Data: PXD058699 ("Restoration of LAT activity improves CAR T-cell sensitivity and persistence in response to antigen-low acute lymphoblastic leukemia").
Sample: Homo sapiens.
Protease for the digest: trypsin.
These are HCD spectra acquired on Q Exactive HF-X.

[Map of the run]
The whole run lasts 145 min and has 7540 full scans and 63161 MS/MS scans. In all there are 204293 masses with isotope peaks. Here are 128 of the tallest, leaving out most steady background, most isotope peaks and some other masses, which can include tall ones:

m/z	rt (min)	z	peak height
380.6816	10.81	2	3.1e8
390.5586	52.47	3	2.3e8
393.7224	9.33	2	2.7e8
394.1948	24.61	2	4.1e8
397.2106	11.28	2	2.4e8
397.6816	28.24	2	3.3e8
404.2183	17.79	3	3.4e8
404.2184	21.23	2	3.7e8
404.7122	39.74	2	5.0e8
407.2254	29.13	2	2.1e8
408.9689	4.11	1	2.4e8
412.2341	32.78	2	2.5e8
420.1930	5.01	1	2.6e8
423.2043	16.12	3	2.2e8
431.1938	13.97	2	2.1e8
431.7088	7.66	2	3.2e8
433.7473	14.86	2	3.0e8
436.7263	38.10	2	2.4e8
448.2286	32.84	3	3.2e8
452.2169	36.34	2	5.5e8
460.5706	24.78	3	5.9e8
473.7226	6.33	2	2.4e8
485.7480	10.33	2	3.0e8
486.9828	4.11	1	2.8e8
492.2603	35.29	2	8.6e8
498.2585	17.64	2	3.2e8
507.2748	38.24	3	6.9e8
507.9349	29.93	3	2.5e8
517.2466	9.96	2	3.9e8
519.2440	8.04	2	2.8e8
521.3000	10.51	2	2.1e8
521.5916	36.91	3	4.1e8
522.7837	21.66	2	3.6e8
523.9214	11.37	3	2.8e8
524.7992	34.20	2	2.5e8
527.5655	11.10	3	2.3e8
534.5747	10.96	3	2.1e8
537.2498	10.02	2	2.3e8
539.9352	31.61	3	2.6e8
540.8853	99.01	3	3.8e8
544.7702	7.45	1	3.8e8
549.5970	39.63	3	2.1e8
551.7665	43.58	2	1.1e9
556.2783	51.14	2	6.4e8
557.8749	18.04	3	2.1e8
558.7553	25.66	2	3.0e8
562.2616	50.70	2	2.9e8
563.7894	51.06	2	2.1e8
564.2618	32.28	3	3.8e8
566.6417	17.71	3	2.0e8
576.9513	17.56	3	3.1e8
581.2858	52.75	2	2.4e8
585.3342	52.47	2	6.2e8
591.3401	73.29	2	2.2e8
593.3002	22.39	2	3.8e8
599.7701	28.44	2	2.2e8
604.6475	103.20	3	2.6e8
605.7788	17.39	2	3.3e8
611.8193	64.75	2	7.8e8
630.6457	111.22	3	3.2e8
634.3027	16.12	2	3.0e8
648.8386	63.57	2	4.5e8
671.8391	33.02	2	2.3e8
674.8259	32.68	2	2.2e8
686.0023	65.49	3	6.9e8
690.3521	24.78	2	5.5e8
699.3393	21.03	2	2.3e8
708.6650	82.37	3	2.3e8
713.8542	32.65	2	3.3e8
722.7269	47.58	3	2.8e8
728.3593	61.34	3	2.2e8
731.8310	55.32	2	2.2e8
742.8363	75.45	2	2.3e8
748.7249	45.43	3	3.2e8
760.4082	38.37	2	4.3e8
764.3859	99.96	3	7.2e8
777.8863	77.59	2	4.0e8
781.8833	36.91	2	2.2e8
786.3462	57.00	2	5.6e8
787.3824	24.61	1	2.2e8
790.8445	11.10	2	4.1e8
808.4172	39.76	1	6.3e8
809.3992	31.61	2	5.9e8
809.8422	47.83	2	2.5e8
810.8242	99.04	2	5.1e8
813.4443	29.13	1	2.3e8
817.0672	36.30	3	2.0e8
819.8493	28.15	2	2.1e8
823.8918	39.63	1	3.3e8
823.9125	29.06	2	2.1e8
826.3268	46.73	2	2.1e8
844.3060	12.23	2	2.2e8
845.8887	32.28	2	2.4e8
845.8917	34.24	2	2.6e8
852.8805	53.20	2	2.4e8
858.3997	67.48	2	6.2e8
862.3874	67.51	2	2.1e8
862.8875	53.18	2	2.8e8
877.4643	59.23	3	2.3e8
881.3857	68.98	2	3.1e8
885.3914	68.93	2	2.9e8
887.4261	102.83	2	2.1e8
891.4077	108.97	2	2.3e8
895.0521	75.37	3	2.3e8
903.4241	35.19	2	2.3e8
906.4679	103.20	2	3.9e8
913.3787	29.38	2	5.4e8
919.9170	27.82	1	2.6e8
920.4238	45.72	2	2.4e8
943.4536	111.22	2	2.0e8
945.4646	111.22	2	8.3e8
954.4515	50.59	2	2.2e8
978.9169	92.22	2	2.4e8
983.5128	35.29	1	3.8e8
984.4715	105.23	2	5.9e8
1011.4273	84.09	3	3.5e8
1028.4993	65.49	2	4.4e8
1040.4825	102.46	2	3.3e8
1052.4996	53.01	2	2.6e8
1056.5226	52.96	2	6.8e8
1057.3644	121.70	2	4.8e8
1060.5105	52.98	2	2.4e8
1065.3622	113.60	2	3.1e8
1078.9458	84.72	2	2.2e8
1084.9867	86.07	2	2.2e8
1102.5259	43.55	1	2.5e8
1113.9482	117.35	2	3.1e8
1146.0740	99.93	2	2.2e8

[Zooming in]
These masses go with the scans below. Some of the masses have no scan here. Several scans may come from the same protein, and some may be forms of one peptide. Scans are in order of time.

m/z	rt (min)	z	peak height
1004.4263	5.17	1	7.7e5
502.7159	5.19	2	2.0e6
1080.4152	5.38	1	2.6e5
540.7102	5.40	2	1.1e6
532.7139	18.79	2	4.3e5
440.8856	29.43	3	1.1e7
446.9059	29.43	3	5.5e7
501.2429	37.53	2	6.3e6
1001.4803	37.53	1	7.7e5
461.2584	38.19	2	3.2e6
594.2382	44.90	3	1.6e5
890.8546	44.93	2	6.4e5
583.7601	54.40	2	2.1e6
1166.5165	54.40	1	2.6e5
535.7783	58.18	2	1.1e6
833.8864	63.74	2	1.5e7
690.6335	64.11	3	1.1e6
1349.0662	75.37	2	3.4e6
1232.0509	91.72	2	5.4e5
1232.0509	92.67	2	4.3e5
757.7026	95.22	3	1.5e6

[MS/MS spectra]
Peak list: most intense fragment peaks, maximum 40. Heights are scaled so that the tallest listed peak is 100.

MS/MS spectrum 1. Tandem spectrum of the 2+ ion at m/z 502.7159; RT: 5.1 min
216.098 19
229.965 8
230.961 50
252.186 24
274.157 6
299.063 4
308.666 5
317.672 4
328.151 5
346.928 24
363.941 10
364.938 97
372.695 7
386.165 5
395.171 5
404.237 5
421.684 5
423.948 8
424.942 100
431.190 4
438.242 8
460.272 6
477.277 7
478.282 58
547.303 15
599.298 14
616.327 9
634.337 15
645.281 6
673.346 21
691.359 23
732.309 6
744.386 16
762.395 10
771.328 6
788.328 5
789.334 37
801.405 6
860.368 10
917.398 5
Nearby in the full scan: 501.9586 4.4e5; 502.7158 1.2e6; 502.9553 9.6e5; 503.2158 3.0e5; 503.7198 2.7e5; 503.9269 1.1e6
Suggested sequence: SGAGSS[+79.9663]PETK[+4.0251]
Match probability: 99%
Protein: Serine/arginine repetitive matrix protein 2 (SRRM2, Q9UQ35)
Explained peaks: 252.186 = y2; 478.282 = y4; 645.281 = y5; 732.309 = y6; 789.334 = y7; 395.171 = y7++; 860.368 = y8; 917.398 = y9; 216.098 = b3; 460.272 = y4-H2O; 547.303 = y5-H3PO4; 274.157 = y5-H3PO4++; 634.337 = y6-H3PO4; 317.672 = y6-H3PO4++; 691.359 = y7-H3PO4; 771.328 = y7-H2O; 386.165 = y7-H2O++; 762.395 = y8-H3PO4; 421.684 = y8-H2O++; 328.151 = int(PET)

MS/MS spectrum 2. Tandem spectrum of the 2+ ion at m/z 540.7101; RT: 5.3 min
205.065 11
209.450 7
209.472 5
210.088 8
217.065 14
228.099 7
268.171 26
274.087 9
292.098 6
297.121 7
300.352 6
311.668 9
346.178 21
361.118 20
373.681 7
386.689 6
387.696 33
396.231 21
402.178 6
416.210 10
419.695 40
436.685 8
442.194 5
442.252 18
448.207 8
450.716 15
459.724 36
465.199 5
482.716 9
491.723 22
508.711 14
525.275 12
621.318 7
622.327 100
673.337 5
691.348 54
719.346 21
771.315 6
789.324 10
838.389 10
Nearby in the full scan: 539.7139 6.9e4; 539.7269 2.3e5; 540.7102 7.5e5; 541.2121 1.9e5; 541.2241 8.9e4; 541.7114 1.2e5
Suggested sequence: SGM[+15.9949]S[+79.9663]PEQSR[+6.0201]
Match probability: 99%
Protein: Serine/arginine repetitive matrix protein 2 (SRRM2, Q9UQ35)
Explained peaks: 268.171 = y2; 396.231 = y3; 525.275 = y4; 622.327 = y5; 311.668 = y5++; 789.324 = y6; 292.098 = b3; 691.348 = y6-H3PO4; 771.315 = y6-H2O; 346.178 = y6-H3PO4++; 838.389 = y7-H3PO4; 419.695 = y7-H3PO4++; 448.207 = y8-H3PO4++; 228.099 = b3-CH4SO; 274.087 = b3-H2O; 361.118 = b4-H3PO4; 491.723 = prec-H3PO4++; 508.711 = prec-CH4SO++; 205.065 = int(GM[+15.9949]); 442.194 = int(PEQS)

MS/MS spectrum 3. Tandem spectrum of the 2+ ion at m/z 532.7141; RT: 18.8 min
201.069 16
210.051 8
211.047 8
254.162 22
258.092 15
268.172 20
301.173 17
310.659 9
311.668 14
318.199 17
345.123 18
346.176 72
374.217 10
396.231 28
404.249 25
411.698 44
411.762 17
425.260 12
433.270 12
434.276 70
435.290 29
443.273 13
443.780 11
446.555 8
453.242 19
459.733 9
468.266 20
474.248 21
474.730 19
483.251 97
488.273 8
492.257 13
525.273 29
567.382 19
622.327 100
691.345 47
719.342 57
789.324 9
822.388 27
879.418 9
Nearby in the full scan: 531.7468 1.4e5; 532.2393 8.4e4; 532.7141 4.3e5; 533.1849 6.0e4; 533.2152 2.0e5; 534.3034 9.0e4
Against scan 2, this peptide measures about 15.99 Da lighter. The peaks in common include scan 2's y2, y3, y4, y5, y5++ and y6.
Suggested sequence: SGMS[+79.9663]PEQSR[+6.0201]
Match probability: 99%
Protein: Serine/arginine repetitive matrix protein 2 (SRRM2, Q9UQ35)
Explained peaks: 268.172 = y2; 396.231 = y3; 525.273 = y4; 622.327 = y5; 311.668 = y5++; 789.324 = y6; 691.345 = y6-H3PO4; 346.176 = y6-H3PO4++; 822.388 = y7-H3PO4; 411.698 = y7-H3PO4++; 879.418 = y8-H3PO4; 258.092 = b3-H2O; 345.123 = b4-H3PO4

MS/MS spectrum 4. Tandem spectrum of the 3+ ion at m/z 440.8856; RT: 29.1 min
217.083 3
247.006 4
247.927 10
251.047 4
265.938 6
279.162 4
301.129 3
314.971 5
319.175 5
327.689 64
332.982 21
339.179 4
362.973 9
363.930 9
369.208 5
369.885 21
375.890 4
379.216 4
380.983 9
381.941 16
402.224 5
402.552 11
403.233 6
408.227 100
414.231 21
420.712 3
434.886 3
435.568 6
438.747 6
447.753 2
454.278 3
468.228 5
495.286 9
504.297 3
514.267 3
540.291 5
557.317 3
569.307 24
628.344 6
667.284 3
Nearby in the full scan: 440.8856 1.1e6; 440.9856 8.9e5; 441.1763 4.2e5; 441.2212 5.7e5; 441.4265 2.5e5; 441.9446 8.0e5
Suggested sequence: DTLRT[+79.9663]PPRER
Match probability: 55%
Protein: Serine/arginine repetitive matrix protein 2 (SRRM2, Q9UQ35), if the peptide is right
Explained peaks: 557.317 = y4; 279.162 = y4++; 327.689 = y5++; 217.083 = b2; 667.284 = b5; 540.291 = y4-NH3; 319.175 = y5-NH3++; 369.208 = y6-H3PO4++; 569.307 = b5-H3PO4; 408.227 = prec-H3PO4+++; 434.886 = prec-H2O+++

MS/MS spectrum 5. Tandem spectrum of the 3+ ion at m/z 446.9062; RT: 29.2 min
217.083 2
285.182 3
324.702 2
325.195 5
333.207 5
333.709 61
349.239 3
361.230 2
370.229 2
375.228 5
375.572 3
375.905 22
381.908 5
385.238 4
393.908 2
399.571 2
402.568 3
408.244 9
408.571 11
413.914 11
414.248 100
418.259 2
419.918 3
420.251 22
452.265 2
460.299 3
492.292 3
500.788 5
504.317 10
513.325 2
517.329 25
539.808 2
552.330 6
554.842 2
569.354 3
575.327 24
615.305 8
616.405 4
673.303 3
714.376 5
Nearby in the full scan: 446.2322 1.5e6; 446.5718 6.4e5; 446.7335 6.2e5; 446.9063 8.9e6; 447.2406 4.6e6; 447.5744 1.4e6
Suggested sequence: DTLR[+6.0201]T[+79.9663]PPR[+6.0201]ER[+6.0201]
Match probability: 50%
Protein: Serine/arginine repetitive matrix protein 2 (SRRM2, Q9UQ35), if the peptide is right
Explained peaks: 569.354 = y4; 285.182 = y4++; 333.709 = y5++; 217.083 = b2; 492.292 = b4; 673.303 = b5; 552.330 = y4-NH3; 324.702 = y5-H2O++; 325.195 = y5-NH3++; 375.228 = y6-H3PO4++; 575.327 = b5-H3PO4; 414.248 = prec-H3PO4+++

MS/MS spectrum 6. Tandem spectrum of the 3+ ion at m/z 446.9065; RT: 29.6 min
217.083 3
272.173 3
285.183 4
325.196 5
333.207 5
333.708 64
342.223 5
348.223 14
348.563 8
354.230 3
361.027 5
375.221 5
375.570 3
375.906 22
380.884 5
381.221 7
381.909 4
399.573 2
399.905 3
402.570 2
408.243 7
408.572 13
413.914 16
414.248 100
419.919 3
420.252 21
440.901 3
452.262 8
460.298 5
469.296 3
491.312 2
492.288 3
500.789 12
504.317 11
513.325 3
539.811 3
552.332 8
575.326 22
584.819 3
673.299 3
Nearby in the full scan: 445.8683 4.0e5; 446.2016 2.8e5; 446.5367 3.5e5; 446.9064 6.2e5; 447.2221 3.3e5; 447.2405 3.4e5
Suggested sequence: DTLR[+6.0201]T[+79.9663]PPR[+6.0201]ER[+6.0201]
Match probability: 50%
Protein: Serine/arginine repetitive matrix protein 2 (SRRM2, Q9UQ35), if the peptide is right
Explained peaks: 285.183 = y4++; 333.708 = y5++; 217.083 = b2; 492.288 = b4; 673.299 = b5; 552.332 = y4-NH3; 325.196 = y5-NH3++; 375.221 = y6-H3PO4++; 575.326 = b5-H3PO4; 414.248 = prec-H3PO4+++; 440.901 = prec-H2O+++

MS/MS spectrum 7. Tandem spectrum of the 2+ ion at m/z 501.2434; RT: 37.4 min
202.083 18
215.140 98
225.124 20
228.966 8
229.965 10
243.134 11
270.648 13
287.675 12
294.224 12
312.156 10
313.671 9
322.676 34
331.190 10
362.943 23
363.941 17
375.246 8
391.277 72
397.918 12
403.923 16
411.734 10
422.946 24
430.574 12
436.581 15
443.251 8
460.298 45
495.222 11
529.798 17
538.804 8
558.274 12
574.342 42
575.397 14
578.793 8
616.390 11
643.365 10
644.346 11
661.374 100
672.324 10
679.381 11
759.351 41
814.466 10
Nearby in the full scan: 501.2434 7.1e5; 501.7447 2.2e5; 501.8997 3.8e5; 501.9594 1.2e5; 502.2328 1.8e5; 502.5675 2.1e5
Suggested sequence: ELSNS[+79.9663]PLR[+6.0201]
Match probability: 99%
Protein: Serine/arginine repetitive matrix protein 2 (SRRM2, Q9UQ35)
Explained peaks: 294.224 = y2; 391.277 = y3; 558.274 = y4; 672.324 = y5; 759.351 = y6; 243.134 = b2; 460.298 = y4-H3PO4; 574.342 = y5-H3PO4; 287.675 = y5-H3PO4++; 661.374 = y6-H3PO4; 331.190 = y6-H3PO4++; 225.124 = b2-H2O; 312.156 = b3-H2O; 215.140 = a2; 202.083 = int(SN)

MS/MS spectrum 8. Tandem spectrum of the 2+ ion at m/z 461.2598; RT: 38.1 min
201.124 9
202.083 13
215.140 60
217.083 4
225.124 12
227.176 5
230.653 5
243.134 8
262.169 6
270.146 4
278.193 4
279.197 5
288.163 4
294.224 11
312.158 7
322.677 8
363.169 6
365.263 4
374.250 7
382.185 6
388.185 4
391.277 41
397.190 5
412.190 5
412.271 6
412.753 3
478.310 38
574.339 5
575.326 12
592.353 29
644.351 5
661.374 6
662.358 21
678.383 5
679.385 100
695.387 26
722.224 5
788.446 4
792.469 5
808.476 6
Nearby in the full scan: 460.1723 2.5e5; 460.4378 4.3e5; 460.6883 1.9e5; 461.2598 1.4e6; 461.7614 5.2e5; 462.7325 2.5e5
Relative to scan 7, this peptide measures about 79.97 Da lighter. Shared peaks include that scan's b2, y2 and y3. Moved by the same mass: scan 7's y4 to 478.310, y5 to 592.353, y6 to 679.385.
Suggested sequence: ELSNSPLR[+6.0201]
Match probability: 99%
Protein: Serine/arginine repetitive matrix protein 2 (SRRM2, Q9UQ35)
Explained peaks: 294.224 = y2; 391.277 = y3; 478.310 = y4; 592.353 = y5; 679.385 = y6; 792.469 = y7; 243.134 = b2; 374.250 = y3-NH3; 230.653 = y4-H2O++; 574.339 = y5-H2O; 575.326 = y5-NH3; 288.163 = y5-NH3++; 661.374 = y6-H2O; 662.358 = y6-NH3; 225.124 = b2-H2O; 312.158 = b3-H2O; 215.140 = a2; 201.124 = int(LS); 202.083 = int(SN)

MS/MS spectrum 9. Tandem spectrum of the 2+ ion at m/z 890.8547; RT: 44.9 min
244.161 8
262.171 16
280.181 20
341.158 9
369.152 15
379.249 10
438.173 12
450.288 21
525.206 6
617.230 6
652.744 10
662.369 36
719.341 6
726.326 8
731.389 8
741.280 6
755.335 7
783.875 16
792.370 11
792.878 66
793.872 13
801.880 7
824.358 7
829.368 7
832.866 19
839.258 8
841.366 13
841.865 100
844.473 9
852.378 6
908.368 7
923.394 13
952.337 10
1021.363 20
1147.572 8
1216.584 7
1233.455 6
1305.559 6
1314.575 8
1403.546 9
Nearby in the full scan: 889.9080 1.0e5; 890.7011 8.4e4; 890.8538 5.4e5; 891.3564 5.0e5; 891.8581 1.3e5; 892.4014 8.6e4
Suggested sequence: SSGHS[+79.9663]SSELS[+79.9663]PDAVEK[+4.0251]
Match probability: 85%
Competing matches: SSGHSS[+79.9663]SELS[+79.9663]PDAVEK[+4.0251] [10%]
These differ only in where the modification sits.
Protein: Serine/arginine repetitive matrix protein 2 (SRRM2, Q9UQ35)
Explained peaks (best match): 280.181 = y2; 379.249 = y3; 450.288 = y4; 662.369 = y6; 829.368 = y7; 369.152 = b4; 839.258 = b8; 952.337 = b9; 262.171 = y2-H2O; 731.389 = y7-H3PO4; 844.473 = y8-H3PO4; 1147.572 = y11-H3PO4; 1314.575 = y12-H3PO4; 726.326 = y13-H3PO4++; 438.173 = b5-H3PO4; 525.206 = b6-H3PO4; 741.280 = b8-H3PO4; 1021.363 = b10-H3PO4; 1233.455 = b12-H3PO4; 617.230 = b12-H3PO4++; 652.744 = b13-H3PO4++; 1403.546 = b14-H3PO4; 341.158 = a4; 841.865 = prec-H3PO4++

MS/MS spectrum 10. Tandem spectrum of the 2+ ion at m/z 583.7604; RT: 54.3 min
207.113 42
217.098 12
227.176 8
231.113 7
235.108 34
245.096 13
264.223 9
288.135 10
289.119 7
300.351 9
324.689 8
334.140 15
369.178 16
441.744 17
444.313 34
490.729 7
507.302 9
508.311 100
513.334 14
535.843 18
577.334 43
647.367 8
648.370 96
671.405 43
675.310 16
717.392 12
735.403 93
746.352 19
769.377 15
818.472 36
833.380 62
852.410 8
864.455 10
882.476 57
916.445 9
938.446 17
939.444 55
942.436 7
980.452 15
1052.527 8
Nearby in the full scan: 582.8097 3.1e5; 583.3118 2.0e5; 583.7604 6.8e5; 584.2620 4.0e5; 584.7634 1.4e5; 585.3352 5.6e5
Suggested sequence: GEFSAS[+79.9663]PM[+15.9949]LK[+4.0251]
Match probability: 99%
Protein: Serine/arginine repetitive matrix protein 2 (SRRM2, Q9UQ35)
Explained peaks: 264.223 = y2; 508.311 = y4; 675.310 = y5; 746.352 = y6; 833.380 = y7; 980.452 = y8; 490.729 = y8++; 334.140 = b3; 444.313 = y4-CH4SO; 577.334 = y5-H3PO4; 648.370 = y6-H3PO4; 324.689 = y6-H3PO4++; 735.403 = y7-H3PO4; 769.377 = y7-CH4SO; 882.476 = y8-H3PO4; 916.445 = y8-CH4SO; 441.744 = y8-H3PO4++; 207.113 = int(FS-CO); 217.098 = int(FS-H2O); 235.108 = int(FS); 245.096 = int(PM[+15.9949])

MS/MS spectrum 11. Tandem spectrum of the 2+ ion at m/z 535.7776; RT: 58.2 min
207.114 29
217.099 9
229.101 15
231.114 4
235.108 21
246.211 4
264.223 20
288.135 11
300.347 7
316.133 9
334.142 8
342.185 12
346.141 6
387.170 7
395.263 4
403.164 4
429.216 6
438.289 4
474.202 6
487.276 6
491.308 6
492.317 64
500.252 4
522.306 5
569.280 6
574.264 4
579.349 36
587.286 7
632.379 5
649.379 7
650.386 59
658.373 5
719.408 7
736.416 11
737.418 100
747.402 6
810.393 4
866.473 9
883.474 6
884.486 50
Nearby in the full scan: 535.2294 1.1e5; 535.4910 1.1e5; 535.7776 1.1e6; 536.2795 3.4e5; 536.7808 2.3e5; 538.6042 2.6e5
Relative to scan 10, the neutral mass is about 95.97 Da lighter. Shared peaks include that scan's b3 and y2. Moved by the same mass: scan 10's y5 to 579.349, y6 to 650.386, y7 to 737.418, y8 to 884.486.
Suggested sequence: GEFSASPMLK[+4.0251]
Match probability: 99%
Protein: Serine/arginine repetitive matrix protein 2 (SRRM2, Q9UQ35)
Explained peaks: 264.223 = y2; 395.263 = y3; 492.317 = y4; 579.349 = y5; 650.386 = y6; 737.418 = y7; 884.486 = y8; 334.142 = b3; 246.211 = y2-H2O; 632.379 = y6-H2O; 719.408 = y7-H2O; 866.473 = y8-H2O; 316.133 = b3-H2O; 403.164 = b4-H2O; 474.202 = b5-H2O; 207.114 = int(FS-CO); 217.099 = int(FS-H2O); 229.101 = int(PM); 235.108 = int(FS); 342.185 = int(PML); 387.170 = int(ASPM); 429.216 = int(SPML)

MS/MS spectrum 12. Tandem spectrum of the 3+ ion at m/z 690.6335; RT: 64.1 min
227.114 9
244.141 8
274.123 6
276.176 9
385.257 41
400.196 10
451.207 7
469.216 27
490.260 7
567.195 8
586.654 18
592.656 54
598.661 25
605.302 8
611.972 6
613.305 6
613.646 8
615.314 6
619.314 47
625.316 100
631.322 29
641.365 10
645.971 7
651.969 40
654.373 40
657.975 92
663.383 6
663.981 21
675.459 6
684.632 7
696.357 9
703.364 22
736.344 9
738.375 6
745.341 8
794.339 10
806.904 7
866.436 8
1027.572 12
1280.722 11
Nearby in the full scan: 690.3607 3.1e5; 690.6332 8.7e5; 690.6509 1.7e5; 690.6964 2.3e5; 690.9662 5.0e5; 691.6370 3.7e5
Suggested sequence: SRS[+79.9663]SS[+79.9663]PVTELASRS[+79.9663]PIR
Match probability: 45%
Competing matches: SRSS[+79.9663]S[+79.9663]PVTELASRS[+79.9663]PIR [35%]
These differ only in where the modification sits.
Protein: Serine/arginine repetitive matrix protein 2 (SRRM2, Q9UQ35), if the peptide is right
Explained peaks (best match): 385.257 = y3; 866.436 = y7; 490.260 = y8++; 605.302 = y10++; 703.364 = y12++; 244.141 = b2; 654.373 = y12-H3PO4++; 227.114 = b2-NH3; 400.196 = b4-H3PO4; 567.195 = b5-H3PO4; 794.339 = b14-H3PO4++; 657.975 = prec-H3PO4+++; 684.632 = prec-H2O+++

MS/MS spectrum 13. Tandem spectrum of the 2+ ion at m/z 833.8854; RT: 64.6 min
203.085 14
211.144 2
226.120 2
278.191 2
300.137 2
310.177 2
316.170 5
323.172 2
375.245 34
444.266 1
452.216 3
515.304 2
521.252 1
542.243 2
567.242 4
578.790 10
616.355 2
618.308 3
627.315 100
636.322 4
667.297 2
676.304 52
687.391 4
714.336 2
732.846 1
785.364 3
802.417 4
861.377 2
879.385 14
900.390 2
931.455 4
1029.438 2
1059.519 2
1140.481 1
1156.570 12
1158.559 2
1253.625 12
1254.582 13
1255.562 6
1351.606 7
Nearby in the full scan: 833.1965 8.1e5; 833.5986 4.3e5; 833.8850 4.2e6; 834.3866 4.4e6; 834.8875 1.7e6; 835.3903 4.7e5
Suggested sequence: MALPPQEDATAS[+79.9663]PPR[+6.0201]
Match probability: 99%
Protein: Serine/arginine repetitive matrix protein 2 (SRRM2, Q9UQ35)
Explained peaks: 278.191 = y2; 375.245 = y3; 542.243 = y4; 714.336 = y6; 785.364 = y7; 900.390 = y8; 1029.438 = y9; 1351.606 = y12; 676.304 = y12++; 732.846 = y13++; 203.085 = b2; 316.170 = b3; 444.266 = y4-H3PO4; 515.304 = y5-H3PO4; 616.355 = y6-H3PO4; 687.391 = y7-H3PO4; 802.417 = y8-H3PO4; 931.455 = y9-H3PO4; 1059.519 = y10-H3PO4; 1156.570 = y11-H3PO4; 578.790 = y11-H3PO4++; 1253.625 = y12-H3PO4; 627.315 = y12-H3PO4++; 667.297 = y12-H2O++; 211.144 = int(LP); 226.120 = int(PQ); 323.172 = int(PPQ); 452.216 = int(PPQE); 567.242 = int(PPQED)

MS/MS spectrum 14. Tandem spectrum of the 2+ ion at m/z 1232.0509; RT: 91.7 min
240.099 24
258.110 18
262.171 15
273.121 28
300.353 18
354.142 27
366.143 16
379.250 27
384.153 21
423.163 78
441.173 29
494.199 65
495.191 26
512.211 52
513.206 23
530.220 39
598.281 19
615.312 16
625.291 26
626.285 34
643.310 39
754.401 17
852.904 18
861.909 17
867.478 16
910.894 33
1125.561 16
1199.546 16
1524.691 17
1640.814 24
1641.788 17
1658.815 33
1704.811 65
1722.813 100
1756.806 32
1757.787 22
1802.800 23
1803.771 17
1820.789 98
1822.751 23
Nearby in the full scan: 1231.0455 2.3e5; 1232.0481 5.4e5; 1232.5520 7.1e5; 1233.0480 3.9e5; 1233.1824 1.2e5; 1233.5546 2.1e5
Suggested sequence: EQNSALPTSS[+79.9663]QDEELM[+15.9949]EVVEK[+4.0251]
Match probability: 55%
Competing matches: EQNSALPTS[+79.9663]SQDEELM[+15.9949]EVVEK[+4.0251] [35%]
These differ only in where the modification sits.
Protein: Serine/arginine repetitive matrix protein 2 (SRRM2, Q9UQ35)
Explained peaks (best match): 379.250 = y3; 754.401 = y6; 867.478 = y7; 1125.561 = y9; 1820.789 = y15; 910.894 = y15++; 258.110 = b2; 530.220 = b5; 643.310 = b6; 262.171 = y2-H2O; 1524.691 = y13-H3PO4; 1722.813 = y15-H3PO4; 1802.800 = y15-H2O; 1803.771 = y15-NH3; 861.909 = y15-H3PO4++; 240.099 = b2-H2O; 354.142 = b3-H2O; 441.173 = b4-H2O; 512.211 = b5-H2O; 625.291 = b6-H2O; 626.285 = b6-NH3; 615.312 = a6; 273.121 = int(NSA)

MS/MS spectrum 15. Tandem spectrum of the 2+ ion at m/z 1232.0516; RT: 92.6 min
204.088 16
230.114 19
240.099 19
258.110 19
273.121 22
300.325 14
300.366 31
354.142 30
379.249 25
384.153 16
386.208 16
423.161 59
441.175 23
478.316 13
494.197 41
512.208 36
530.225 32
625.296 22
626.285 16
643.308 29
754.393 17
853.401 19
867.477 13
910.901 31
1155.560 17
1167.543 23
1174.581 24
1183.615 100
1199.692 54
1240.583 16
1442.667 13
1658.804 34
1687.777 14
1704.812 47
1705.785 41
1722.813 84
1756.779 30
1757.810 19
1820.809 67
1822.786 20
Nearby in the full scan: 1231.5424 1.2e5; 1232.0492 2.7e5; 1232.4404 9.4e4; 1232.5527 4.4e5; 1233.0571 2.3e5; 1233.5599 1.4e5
Suggested sequence: EQNSALPTS[+79.9663]SQDEELM[+15.9949]EVVEK[+4.0251]
Match probability: 40%
Competing matches: EQNSALPTSS[+79.9663]QDEELM[+15.9949]EVVEK[+4.0251] [40%]; EQNSALPT[+79.9663]SSQDEELM[+15.9949]EVVEK[+4.0251] [10%]
These differ only in where the modification sits.
Protein: Serine/arginine repetitive matrix protein 2 (SRRM2, Q9UQ35)
Explained peaks (best match): 379.249 = y3; 478.316 = y4; 754.393 = y6; 867.477 = y7; 1240.583 = y10; 1820.809 = y15; 910.901 = y15++; 1167.543 = y20++; 258.110 = b2; 530.225 = b5; 643.308 = b6; 1722.813 = y15-H3PO4; 240.099 = b2-H2O; 354.142 = b3-H2O; 441.175 = b4-H2O; 512.208 = b5-H2O; 625.296 = b6-H2O; 626.285 = b6-NH3; 230.114 = a2; 273.121 = int(NSA); 386.208 = int(NSAL)

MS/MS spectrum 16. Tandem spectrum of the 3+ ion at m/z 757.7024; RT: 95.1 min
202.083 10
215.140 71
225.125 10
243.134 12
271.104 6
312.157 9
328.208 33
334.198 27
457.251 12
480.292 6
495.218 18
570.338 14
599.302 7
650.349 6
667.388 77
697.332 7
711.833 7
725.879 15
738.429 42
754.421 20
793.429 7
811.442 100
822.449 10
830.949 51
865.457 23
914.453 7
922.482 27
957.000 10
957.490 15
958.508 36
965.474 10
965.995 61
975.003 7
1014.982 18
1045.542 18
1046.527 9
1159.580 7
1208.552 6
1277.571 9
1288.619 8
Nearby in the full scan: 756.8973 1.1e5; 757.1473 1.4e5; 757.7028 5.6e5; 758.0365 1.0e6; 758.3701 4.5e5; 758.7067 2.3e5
Suggested sequence: ELSNS[+79.9663]PLR[+6.0201]ENSFGSPLEFR[+6.0201]
Match probability: 99%
Protein: Serine/arginine repetitive matrix protein 2 (SRRM2, Q9UQ35)
Explained peaks: 328.208 = y2; 457.251 = y3; 570.338 = y4; 667.388 = y5; 334.198 = y5++; 754.421 = y6; 811.442 = y7; 958.508 = y8; 1045.542 = y9; 1159.580 = y10; 1288.619 = y11; 725.879 = y12++; 830.949 = y14++; 914.453 = y15++; 1014.982 = y17++; 243.134 = b2; 793.429 = y7-H2O; 865.457 = y15-H3PO4++; 922.482 = y16-H3PO4++; 965.995 = y17-H3PO4++; 225.125 = b2-H2O; 312.157 = b3-H2O; 1208.552 = b10-H2O; 215.140 = a2; 202.083 = int(SN)

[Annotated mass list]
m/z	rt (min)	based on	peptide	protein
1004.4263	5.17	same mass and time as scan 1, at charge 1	SGAGSS[+79.9663]PETK[+4.0251]	SRRM2
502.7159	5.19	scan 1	SGAGSS[+79.9663]PETK[+4.0251]	SRRM2
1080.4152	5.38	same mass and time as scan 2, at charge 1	SGM[+15.9949]S[+79.9663]PEQSR[+6.0201]	SRRM2
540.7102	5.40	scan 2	SGM[+15.9949]S[+79.9663]PEQSR[+6.0201]	SRRM2
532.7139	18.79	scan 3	SGMS[+79.9663]PEQSR[+6.0201]	SRRM2
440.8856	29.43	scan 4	DTLRT[+79.9663]PPRER (uncertain)	SRRM2, if the peptide is right
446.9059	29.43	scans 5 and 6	DTLR[+6.0201]T[+79.9663]PPR[+6.0201]ER[+6.0201] (uncertain)	SRRM2, if the peptide is right
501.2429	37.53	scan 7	ELSNS[+79.9663]PLR[+6.0201]	SRRM2
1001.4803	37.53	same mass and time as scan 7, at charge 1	ELSNS[+79.9663]PLR[+6.0201]	SRRM2
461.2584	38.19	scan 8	ELSNSPLR[+6.0201]	SRRM2
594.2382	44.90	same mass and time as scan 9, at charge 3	SSGHS[+79.9663]SSELS[+79.9663]PDAVEK[+4.0251] (site uncertain)	SRRM2
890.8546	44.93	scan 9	SSGHS[+79.9663]SSELS[+79.9663]PDAVEK[+4.0251] (site uncertain)	SRRM2
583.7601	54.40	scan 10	GEFSAS[+79.9663]PM[+15.9949]LK[+4.0251]	SRRM2
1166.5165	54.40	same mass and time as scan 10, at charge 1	GEFSAS[+79.9663]PM[+15.9949]LK[+4.0251]	SRRM2
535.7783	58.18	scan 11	GEFSASPMLK[+4.0251]	SRRM2
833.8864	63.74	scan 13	MALPPQEDATAS[+79.9663]PPR[+6.0201]	SRRM2
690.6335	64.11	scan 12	SRS[+79.9663]SS[+79.9663]PVTELASRS[+79.9663]PIR (only a guess)	SRRM2, if the peptide is right
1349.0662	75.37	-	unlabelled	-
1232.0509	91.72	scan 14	EQNSALPTSS[+79.9663]QDEELM[+15.9949]EVVEK[+4.0251] (site uncertain)	SRRM2
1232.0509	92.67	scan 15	EQNSALPTS[+79.9663]SQDEELM[+15.9949]EVVEK[+4.0251] (site uncertain)	SRRM2
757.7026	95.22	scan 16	ELSNS[+79.9663]PLR[+6.0201]ENSFGSPLEFR[+6.0201]	SRRM2

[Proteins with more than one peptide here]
- Scans 1, 2, 3, 7, 8, 9, 10, 11, 13, 14, 15 and 16: 8 peptides of Serine/arginine repetitive matrix protein 2 (SRRM2, Q9UQ35). These scans cover residues 1119-1137, 1168-1182, 1214-1244, 1316-1334 and 1378-1393 of its 2752 residues. Scans 4, 5, 6 and 12 may belong here too.